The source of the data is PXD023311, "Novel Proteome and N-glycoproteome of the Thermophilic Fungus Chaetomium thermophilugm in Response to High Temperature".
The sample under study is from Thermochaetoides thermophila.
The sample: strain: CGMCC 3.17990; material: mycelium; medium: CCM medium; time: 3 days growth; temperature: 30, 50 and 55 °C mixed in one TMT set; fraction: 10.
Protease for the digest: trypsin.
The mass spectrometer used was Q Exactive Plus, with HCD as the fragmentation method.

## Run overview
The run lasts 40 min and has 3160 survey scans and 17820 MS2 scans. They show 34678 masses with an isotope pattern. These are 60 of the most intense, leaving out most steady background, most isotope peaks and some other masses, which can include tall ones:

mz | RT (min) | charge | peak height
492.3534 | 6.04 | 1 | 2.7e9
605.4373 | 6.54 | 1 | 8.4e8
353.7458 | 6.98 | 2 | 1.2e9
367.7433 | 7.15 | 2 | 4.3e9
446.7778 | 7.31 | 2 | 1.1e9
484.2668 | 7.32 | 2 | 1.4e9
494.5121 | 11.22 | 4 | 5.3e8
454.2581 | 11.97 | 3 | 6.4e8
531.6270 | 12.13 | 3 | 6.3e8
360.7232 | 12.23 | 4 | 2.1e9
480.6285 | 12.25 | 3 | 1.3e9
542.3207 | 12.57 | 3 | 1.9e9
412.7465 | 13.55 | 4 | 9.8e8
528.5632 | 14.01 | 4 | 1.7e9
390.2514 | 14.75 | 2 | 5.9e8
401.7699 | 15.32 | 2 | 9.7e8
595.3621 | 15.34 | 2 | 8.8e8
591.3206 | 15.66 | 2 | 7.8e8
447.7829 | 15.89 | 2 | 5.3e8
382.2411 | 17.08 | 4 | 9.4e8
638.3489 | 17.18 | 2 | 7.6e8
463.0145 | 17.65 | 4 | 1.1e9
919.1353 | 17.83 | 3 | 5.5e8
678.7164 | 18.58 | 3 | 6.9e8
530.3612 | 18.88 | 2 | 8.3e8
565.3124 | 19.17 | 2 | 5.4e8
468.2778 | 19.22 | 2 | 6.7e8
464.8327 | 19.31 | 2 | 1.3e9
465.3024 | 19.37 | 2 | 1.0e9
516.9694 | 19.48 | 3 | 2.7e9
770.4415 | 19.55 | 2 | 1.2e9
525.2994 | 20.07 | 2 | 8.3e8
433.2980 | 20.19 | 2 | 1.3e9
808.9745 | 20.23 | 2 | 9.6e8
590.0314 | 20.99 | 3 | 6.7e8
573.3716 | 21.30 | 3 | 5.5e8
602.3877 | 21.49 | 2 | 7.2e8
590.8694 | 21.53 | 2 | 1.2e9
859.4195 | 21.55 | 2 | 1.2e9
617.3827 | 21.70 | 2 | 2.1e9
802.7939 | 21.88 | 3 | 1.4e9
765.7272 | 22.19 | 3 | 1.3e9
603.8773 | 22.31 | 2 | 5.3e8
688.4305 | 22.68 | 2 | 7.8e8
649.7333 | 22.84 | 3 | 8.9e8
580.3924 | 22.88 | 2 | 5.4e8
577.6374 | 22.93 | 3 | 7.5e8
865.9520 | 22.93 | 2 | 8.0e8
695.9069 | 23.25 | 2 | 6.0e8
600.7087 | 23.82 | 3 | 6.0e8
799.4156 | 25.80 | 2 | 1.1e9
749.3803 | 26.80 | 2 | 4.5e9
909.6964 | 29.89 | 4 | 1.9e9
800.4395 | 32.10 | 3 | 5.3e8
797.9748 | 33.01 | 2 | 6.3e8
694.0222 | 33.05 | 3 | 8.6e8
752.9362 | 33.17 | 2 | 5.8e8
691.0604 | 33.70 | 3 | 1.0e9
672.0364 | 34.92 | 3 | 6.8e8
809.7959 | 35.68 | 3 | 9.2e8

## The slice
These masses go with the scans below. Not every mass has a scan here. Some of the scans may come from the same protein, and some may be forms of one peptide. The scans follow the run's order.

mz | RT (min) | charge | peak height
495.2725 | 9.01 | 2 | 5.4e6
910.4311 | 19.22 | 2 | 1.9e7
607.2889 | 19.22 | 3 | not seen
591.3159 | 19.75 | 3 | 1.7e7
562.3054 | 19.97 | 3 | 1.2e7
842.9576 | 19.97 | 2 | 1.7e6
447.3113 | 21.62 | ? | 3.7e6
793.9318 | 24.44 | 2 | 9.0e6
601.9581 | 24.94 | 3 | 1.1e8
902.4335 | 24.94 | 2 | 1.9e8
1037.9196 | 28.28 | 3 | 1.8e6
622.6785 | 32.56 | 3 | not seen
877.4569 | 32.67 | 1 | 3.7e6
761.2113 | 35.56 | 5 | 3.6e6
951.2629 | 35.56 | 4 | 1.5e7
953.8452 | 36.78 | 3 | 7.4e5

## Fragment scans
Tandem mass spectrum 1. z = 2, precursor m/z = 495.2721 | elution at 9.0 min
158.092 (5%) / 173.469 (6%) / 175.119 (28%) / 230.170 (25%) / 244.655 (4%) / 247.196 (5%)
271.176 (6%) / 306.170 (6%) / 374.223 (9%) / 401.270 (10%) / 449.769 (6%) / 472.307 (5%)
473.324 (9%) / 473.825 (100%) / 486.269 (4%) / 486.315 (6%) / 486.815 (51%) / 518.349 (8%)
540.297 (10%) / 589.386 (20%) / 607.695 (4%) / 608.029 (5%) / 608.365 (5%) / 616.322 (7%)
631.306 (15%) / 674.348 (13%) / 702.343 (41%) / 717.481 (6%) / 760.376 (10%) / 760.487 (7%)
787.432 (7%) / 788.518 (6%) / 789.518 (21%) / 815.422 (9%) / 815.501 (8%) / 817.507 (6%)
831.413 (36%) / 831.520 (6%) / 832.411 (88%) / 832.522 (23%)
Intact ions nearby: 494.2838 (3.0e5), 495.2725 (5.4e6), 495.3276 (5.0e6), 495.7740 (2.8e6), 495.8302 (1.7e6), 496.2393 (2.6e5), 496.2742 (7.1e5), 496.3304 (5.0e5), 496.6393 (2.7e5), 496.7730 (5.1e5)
Interpreted peaks: y1 175.119, y5 616.322, b2 374.223, b4 631.306, b5 702.343, b6 815.422, y1-NH3 158.092, y2-NH3 271.176, a5 674.348, a6 787.432, p-H2O^2 486.269, cleaved tag 230.170
Top hit: (+229.16)-GSPC(+57.02)AIR, highly likely

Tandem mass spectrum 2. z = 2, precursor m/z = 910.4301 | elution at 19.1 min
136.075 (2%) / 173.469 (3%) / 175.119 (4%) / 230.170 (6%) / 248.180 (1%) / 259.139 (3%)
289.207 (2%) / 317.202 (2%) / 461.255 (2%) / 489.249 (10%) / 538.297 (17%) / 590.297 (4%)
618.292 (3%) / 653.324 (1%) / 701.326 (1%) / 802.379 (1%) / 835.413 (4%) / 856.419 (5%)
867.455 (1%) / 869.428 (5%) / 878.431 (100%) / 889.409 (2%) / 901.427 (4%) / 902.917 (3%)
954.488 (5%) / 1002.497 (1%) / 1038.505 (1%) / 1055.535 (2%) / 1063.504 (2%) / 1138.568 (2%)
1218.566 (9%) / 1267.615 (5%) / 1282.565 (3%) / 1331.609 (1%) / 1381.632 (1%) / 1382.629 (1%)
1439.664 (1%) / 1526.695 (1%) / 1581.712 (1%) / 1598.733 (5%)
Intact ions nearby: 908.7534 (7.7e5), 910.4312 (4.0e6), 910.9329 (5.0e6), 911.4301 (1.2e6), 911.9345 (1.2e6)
Interpreted peaks: y1 175.119, y4 538.297, y5 653.324, y7 867.455, y8 954.488, y9 1055.535, y11 1331.609, b1 317.202, b3 489.249, b4 618.292, b10 1282.565, y2-NH3 259.139, y9-NH3 1038.505, y10-CH4SO 1138.568, y11-CH4SO 1267.615, y13-CH4SO 1439.664, b5-CH4SO 701.326, b6-CH4SO 802.379, b7-CH4SO 889.409, b8-CH4SO 1002.497, b10-CH4SO 1218.566, b11-CH4SO 1381.632, b12-H2O 1526.695, a1 289.207, a3 461.255, a4 590.297, p-CH4SO^2 878.431, p-H2O^2 901.427, imm Y 136.075, cleaved tag 230.170, b11-CH4SO isotope 1382.629
Top hit: (+229.16)-SGDEM(+15.99)TSLTDYVTR, almost certain

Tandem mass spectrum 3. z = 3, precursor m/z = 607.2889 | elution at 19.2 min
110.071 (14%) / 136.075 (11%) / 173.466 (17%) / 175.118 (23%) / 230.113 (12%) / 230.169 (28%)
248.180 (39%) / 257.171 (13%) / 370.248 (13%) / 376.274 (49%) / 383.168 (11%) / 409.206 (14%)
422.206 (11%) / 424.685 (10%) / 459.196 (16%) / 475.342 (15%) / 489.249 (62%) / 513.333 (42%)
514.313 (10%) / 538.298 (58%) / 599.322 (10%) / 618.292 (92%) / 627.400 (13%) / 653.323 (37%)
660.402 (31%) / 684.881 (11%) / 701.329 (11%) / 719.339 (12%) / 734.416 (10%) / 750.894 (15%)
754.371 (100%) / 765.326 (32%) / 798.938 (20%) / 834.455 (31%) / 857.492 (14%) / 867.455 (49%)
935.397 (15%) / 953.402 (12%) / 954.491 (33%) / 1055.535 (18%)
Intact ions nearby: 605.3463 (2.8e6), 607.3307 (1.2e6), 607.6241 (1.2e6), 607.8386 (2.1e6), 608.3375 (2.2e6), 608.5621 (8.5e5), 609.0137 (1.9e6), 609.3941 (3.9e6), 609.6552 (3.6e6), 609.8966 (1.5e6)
The same neutral mass as scan 2, at another charge and at about the same time. Shared peaks include scan 2's b3, b4, y1, y4, y5, y7, y8 and y9.
Interpreted peaks: y1 175.118, y4 538.298, y5 653.323, y6 754.371, y7 867.455, y8 954.491, y9 1055.535, b3 489.249, b4 618.292, b5 765.326, b7 953.402, b5-CH4SO 701.329, b7-H2O 935.397, imm Y 136.075, cleaved tag 230.169
Top hit: (+229.16)-SGDEM(+15.99)TSLTDYVTR, almost certain

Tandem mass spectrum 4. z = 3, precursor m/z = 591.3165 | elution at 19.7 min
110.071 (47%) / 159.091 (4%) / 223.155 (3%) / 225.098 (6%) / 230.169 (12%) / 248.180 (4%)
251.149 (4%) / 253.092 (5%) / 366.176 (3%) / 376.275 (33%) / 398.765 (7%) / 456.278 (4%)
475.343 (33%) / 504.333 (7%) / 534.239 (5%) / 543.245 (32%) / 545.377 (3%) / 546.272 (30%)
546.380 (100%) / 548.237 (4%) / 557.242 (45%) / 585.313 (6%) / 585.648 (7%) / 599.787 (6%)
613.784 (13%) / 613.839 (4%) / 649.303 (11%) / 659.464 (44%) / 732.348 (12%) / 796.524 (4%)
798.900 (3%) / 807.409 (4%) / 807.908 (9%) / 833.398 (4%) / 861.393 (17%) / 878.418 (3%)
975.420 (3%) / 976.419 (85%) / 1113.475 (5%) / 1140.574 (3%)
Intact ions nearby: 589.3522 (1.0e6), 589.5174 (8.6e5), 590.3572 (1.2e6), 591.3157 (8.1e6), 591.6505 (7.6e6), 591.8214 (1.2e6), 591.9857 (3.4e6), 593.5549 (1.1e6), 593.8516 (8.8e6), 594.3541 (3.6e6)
Interpreted peaks: y1 376.275, y2 475.343, y3 546.380, y4 659.464, y5 796.524, y5^2 398.765, y6^2 456.278, y8^2 613.839, b3 546.272, b4 732.348, b5 861.393, b6 976.419, b7 1113.475, b7^2 557.242, b8^2 613.784, b9^2 649.303, b7-H2O^2 548.237, a5 833.398, p-H2O^3 585.313, int. HL-CO 223.155, int. DH-CO 225.098, int. HL 251.149, int. DH 253.092, int. DHL 366.176, imm H 110.071, imm W 159.091, cleaved tag 230.169, p-H2O^3 isotope 585.648
Top hit: (+229.16)-SNDWEDHLAVK(+229.16), almost certain

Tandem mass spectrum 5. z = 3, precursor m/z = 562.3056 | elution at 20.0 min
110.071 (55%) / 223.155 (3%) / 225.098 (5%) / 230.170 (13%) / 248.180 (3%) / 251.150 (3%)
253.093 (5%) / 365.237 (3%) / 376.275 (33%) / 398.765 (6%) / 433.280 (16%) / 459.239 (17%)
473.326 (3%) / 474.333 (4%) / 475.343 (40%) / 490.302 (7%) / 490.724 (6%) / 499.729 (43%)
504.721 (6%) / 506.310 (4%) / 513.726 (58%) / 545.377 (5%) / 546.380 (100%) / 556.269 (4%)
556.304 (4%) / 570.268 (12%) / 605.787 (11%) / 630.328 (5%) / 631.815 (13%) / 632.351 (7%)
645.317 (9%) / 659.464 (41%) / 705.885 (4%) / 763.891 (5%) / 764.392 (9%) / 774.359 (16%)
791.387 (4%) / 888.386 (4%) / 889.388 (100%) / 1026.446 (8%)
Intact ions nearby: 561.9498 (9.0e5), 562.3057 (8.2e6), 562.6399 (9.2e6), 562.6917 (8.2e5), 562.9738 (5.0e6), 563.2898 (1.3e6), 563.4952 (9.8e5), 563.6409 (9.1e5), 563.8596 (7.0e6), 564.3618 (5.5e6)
Against scan 4, this peptide measures about 87.03 Da lighter. The peaks in common include scan 4's y1, y2, y3, y4 and y5^2. Moved by the same mass: scan 4's b3 to 459.239 (b2 here), b4 to 645.317 (b3 here), b5 to 774.359 (b4 here), b6 to 889.388 (b5 here), b7 to 1026.446 (b6 here).
Interpreted peaks: y1 376.275, y2 475.343, y3 546.380, y4 659.464, y5^2 398.765, b2 459.239, b3 645.317, b4 774.359, b5 889.388, b6 1026.446, b6^2 513.726, b7^2 570.268, b8^2 605.787, b6-H2O^2 504.721, p-H2O^3 556.304, int. HL-CO 223.155, int. DH-CO 225.098, int. HL 251.150, int. DH 253.093, imm H 110.071, cleaved tag 230.170
Top hit: (+229.16)-NDWEDHLAVK(+229.16), almost certain

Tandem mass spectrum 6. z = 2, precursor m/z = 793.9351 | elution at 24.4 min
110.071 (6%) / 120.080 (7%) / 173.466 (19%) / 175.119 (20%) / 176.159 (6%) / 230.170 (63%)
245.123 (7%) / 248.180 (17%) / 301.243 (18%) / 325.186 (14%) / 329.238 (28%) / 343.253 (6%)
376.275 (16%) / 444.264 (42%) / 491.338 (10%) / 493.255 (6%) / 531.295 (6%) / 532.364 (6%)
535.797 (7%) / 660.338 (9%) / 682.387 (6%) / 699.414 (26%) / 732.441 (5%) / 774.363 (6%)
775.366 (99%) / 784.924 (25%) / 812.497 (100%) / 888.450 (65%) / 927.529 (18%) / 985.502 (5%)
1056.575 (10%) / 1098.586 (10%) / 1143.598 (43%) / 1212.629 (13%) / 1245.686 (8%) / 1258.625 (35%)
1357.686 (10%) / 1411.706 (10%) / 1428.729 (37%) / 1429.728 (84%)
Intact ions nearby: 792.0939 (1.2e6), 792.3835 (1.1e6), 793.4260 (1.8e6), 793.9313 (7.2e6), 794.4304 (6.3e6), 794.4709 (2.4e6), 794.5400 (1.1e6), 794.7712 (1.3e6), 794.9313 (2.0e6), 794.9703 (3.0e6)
Interpreted peaks: y1 175.119, y6 699.414, y7 812.497, y8 927.529, y9 1056.575, y10 1143.598, y11 1258.625, b1 329.238, b2 444.264, b3 531.295, b4 660.338, b5 775.366, b6 888.450, b7 985.502, b8 1098.586, b9 1212.629, y2-NH3 245.123, y6-NH3 682.387, a1 301.243, p-H2O^2 784.924, int. PLN 325.186, cleaved tag 230.170
Top hit: (+229.16)-VDSEDLPLNLSR, almost certain

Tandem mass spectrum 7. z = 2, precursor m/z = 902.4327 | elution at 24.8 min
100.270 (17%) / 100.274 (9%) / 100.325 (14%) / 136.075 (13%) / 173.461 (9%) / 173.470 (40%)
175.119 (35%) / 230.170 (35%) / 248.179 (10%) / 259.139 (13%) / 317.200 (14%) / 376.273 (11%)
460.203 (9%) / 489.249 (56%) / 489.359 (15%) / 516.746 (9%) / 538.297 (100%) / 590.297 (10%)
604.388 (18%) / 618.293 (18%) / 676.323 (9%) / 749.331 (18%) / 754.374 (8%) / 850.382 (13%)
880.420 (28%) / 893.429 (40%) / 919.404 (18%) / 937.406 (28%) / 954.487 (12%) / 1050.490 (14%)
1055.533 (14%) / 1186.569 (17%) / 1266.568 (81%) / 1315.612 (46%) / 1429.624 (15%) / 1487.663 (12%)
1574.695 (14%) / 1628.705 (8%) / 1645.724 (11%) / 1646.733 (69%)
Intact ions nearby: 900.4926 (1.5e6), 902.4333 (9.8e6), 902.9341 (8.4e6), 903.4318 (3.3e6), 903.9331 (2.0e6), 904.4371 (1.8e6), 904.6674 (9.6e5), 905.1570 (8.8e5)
Relative to scan 3, this peptide measures about 15.99 Da lighter. The peaks in common include that scan's b3, b4, y1, y4, y6, y8 and y9. Moved by the same mass: that scan's b5 to 749.331, b7 to 937.406.
Interpreted peaks: y1 175.119, y4 538.297, y6 754.374, y8 954.487, y9 1055.533, y10 1186.569, y11 1315.612, y13 1487.663, b1 317.200, b3 489.249, b4 618.293, b5 749.331, b6 850.382, b7 937.406, b8 1050.490, b10 1266.568, b11 1429.624, y2-NH3 259.139, b7-H2O 919.404, a4 590.297, p-H2O^2 893.429, imm Y 136.075, cleaved tag 230.170
Top hit: (+229.16)-SGDEMTSLTDYVTR, almost certain

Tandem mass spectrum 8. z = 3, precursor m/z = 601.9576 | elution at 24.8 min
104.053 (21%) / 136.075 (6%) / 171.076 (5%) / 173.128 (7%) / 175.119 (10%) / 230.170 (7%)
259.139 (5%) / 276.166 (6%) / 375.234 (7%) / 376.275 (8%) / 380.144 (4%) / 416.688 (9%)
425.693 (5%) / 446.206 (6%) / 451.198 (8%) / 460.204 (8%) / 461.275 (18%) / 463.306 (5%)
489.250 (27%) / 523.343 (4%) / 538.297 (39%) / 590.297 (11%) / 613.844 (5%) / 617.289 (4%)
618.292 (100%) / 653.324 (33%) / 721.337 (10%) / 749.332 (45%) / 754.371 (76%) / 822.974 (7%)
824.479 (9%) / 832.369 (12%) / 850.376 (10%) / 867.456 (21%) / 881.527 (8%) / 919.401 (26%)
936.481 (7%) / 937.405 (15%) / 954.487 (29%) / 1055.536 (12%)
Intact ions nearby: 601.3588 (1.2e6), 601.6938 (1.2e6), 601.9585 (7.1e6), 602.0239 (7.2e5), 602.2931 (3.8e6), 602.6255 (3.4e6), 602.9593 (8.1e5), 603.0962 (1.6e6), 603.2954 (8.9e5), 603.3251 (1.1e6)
The same neutral mass as scan 7, at another charge and at about the same time. Recurring here: that scan's b5, b6, b7, y1, y4, y6, y8 and y9.
Interpreted peaks: y1 175.119, y2 276.166, y3 375.234, y4 538.297, y5 653.324, y6 754.371, y7 867.456, y8 954.487, y9 1055.536, b3 489.250, b4 618.292, b5 749.332, b6 850.376, b7 937.405, y2-NH3 259.139, y8-H2O 936.481, b6-H2O 832.369, b7-H2O 919.401, a4 590.297, a5 721.337, int. TDY 380.144, imm M 104.053, imm Y 136.075, cleaved tag 230.170
Top hit: (+229.16)-SGDEMTSLTDYVTR, almost certain

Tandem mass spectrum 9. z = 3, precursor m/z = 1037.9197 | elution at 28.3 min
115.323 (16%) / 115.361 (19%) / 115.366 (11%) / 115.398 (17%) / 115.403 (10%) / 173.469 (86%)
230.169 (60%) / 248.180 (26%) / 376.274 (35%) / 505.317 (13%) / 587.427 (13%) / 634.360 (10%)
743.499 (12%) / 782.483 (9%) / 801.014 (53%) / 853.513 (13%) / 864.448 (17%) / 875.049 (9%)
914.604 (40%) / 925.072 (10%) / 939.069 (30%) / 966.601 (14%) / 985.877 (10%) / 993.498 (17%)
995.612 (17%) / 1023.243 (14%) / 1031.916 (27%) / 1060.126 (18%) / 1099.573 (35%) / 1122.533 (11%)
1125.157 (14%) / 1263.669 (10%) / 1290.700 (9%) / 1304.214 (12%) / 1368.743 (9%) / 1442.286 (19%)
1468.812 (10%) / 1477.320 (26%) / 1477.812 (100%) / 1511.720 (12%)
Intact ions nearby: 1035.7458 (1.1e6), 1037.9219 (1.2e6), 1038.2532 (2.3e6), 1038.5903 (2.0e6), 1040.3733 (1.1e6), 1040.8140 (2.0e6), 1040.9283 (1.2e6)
Interpreted peaks: y1 376.274, y2 505.317, y3 634.360, y5 864.448, y6 993.498, y7 1122.533, y10 1511.720, y14^2 1099.573, b1 587.427, b4 914.604, b7^2 743.499, b8^2 801.014, b10^2 939.069, b11^2 995.612, b12^2 1060.126, b16^2 1304.214, b17^2 1368.743, p-H2O^3 1031.916, cleaved tag 230.169
Top hit: (+229.16)-K(+229.16)LVDITK(+229.16)DFEIEETEEEK(+229.16), almost certain

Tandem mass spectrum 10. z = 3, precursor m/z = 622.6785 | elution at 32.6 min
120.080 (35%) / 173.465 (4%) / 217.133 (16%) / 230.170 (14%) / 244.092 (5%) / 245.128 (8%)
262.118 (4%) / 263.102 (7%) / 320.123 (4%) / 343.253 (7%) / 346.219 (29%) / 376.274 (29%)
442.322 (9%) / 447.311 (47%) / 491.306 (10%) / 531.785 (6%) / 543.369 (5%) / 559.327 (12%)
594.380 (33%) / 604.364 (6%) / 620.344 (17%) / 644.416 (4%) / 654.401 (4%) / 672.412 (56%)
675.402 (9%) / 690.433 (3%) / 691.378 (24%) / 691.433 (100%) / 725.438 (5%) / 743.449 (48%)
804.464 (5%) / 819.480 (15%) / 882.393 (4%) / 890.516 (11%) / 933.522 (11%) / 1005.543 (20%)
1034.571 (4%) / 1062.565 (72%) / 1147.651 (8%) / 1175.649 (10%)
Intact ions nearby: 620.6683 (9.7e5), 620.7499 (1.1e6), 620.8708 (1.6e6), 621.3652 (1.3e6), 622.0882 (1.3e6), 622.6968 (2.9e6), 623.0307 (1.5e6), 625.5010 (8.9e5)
Interpreted peaks: y1 376.274, y2 491.306, y3 620.344, y4 691.378, y5 804.464, b3 559.327, b4 672.412, b5 819.480, b6 933.522, b7 1062.565, b8 1175.649, b4-H2O 654.401, a4 644.416, a7 1034.571, a8 1147.651, int. NE 244.092, int. FN 262.118, imm F 120.080, cleaved tag 230.170
Top hit: (+229.16)-SLELFNEIAEDK(+229.16), almost certain

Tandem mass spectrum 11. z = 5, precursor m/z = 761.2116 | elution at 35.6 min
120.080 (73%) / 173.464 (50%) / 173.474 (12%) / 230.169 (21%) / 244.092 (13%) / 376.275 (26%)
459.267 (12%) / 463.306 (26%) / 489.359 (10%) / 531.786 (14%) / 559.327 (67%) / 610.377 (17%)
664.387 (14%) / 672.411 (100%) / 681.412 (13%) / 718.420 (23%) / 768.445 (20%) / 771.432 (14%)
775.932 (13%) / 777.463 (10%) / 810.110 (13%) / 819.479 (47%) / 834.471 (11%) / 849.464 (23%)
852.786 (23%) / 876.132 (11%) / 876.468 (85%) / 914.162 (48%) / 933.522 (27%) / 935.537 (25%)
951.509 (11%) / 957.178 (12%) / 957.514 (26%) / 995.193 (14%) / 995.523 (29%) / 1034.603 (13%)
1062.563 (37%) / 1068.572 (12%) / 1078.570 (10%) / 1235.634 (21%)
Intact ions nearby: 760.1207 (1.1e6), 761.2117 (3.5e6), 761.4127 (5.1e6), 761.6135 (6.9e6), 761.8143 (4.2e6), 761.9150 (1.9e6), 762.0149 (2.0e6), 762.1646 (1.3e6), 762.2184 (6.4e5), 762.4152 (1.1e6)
Compared with scan 10, the neutral mass is about 1936.01 Da heavier. The peaks in common include that scan's b3, b4, b5, b6, b7 and y1.
Interpreted peaks: y1 376.275, y2 463.306, y3 610.377, y4 681.412, y5 768.445, y7 1078.570, y8^2 718.420, y9^2 775.932, y10^2 849.464, y13^3 771.432, y15^3 852.786, y16^3 876.468, y17^3 914.162, y18^3 957.178, y19^3 995.193, b3 559.327, b4 672.411, b5 819.479, b6 933.522, b7 1062.563, y4-NH3 664.387, int. NE 244.092, imm F 120.080, cleaved tag 230.169, y18^3 isotope 957.514, y19^3 isotope 995.523
Top hit: (+229.16)-SLELFNEIAEDK(+229.16)EQFDK(+229.16)FYSAFSK(+229.16), almost certain

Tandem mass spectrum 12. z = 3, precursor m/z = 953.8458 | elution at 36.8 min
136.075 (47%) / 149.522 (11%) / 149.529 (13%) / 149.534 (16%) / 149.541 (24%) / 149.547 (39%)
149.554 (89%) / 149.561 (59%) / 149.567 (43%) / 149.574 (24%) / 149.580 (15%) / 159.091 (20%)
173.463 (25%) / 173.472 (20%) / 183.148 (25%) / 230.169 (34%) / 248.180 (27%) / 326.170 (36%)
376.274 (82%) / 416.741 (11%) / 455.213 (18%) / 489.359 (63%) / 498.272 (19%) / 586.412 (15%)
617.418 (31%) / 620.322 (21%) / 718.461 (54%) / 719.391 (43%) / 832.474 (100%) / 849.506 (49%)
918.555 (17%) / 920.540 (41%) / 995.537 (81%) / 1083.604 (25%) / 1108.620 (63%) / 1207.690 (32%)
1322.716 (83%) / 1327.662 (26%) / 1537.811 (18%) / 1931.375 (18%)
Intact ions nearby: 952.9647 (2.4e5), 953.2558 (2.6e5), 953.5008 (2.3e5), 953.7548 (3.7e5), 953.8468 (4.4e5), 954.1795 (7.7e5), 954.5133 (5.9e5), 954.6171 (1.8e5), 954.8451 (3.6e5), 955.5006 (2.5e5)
Interpreted peaks: y1 376.274, y2 489.359, y3 617.418, y4 718.461, y5 849.506, y6 920.540, y7 1083.604, y9 1327.662, y11 1537.811, b3 620.322, b4 719.391, b5 832.474, b6 995.537, b7 1108.620, b8 1207.690, b9 1322.716, y5-NH3^2 416.741, int. DPI 326.170, int. PIDE 455.213, imm Y 136.075, cleaved tag 230.169
Top hit: (+229.16)-NFEVLYLVDPIDEYAMTQLK(+229.16), almost certain

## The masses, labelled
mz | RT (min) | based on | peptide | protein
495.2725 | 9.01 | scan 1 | (+229.16)-GSPC(+57.02)AIR | Heat shock protein hsp90-like protein (G0SH15)
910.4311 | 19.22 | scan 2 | (+229.16)-SGDEM(+15.99)TSLTDYVTR | Heat shock protein hsp90-like protein (G0SH15)
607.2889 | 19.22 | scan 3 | (+229.16)-SGDEM(+15.99)TSLTDYVTR | Heat shock protein hsp90-like protein (G0SH15)
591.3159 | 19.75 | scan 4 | (+229.16)-SNDWEDHLAVK(+229.16) | Heat shock protein hsp90-like protein (G0SH15)
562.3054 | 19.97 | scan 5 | (+229.16)-NDWEDHLAVK(+229.16) | Heat shock protein hsp90-like protein (G0SH15)
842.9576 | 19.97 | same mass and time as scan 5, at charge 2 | (+229.16)-NDWEDHLAVK(+229.16) | Heat shock protein hsp90-like protein (G0SH15)
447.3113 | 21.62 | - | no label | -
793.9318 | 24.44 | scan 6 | (+229.16)-VDSEDLPLNLSR | Heat shock protein hsp90-like protein (G0SH15)
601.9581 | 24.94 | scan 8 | (+229.16)-SGDEMTSLTDYVTR | Heat shock protein hsp90-like protein (G0SH15)
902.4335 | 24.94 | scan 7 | (+229.16)-SGDEMTSLTDYVTR | Heat shock protein hsp90-like protein (G0SH15)
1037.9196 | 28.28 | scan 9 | (+229.16)-K(+229.16)LVDITK(+229.16)DFEIEETEEEK(+229.16) | Heat shock protein hsp90-like protein (G0SH15)
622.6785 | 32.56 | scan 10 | (+229.16)-SLELFNEIAEDK(+229.16) | Heat shock protein hsp90-like protein (G0SH15)
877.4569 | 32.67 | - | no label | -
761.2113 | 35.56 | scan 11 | (+229.16)-SLELFNEIAEDK(+229.16)EQFDK(+229.16)FYSAFSK(+229.16) | Heat shock protein hsp90-like protein (G0SH15)
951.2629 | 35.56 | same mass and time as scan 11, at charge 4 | (+229.16)-SLELFNEIAEDK(+229.16)EQFDK(+229.16)FYSAFSK(+229.16) | Heat shock protein hsp90-like protein (G0SH15)
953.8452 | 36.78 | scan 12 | (+229.16)-NFEVLYLVDPIDEYAMTQLK(+229.16) | Heat shock protein hsp90-like protein (G0SH15)

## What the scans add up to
- Scans 1, 2, 3, 4, 5, 6, 7, 8, 9, 10, 11 and 12: 9 peptides of Heat shock protein hsp90-like protein (CTHT_0068330, G0SH15, Chaetomium thermophilum). These scans cover residues 298-308, 370-381, 401-424, 451-464, 496-515, 521-538 and 574-580 of its 709 residues.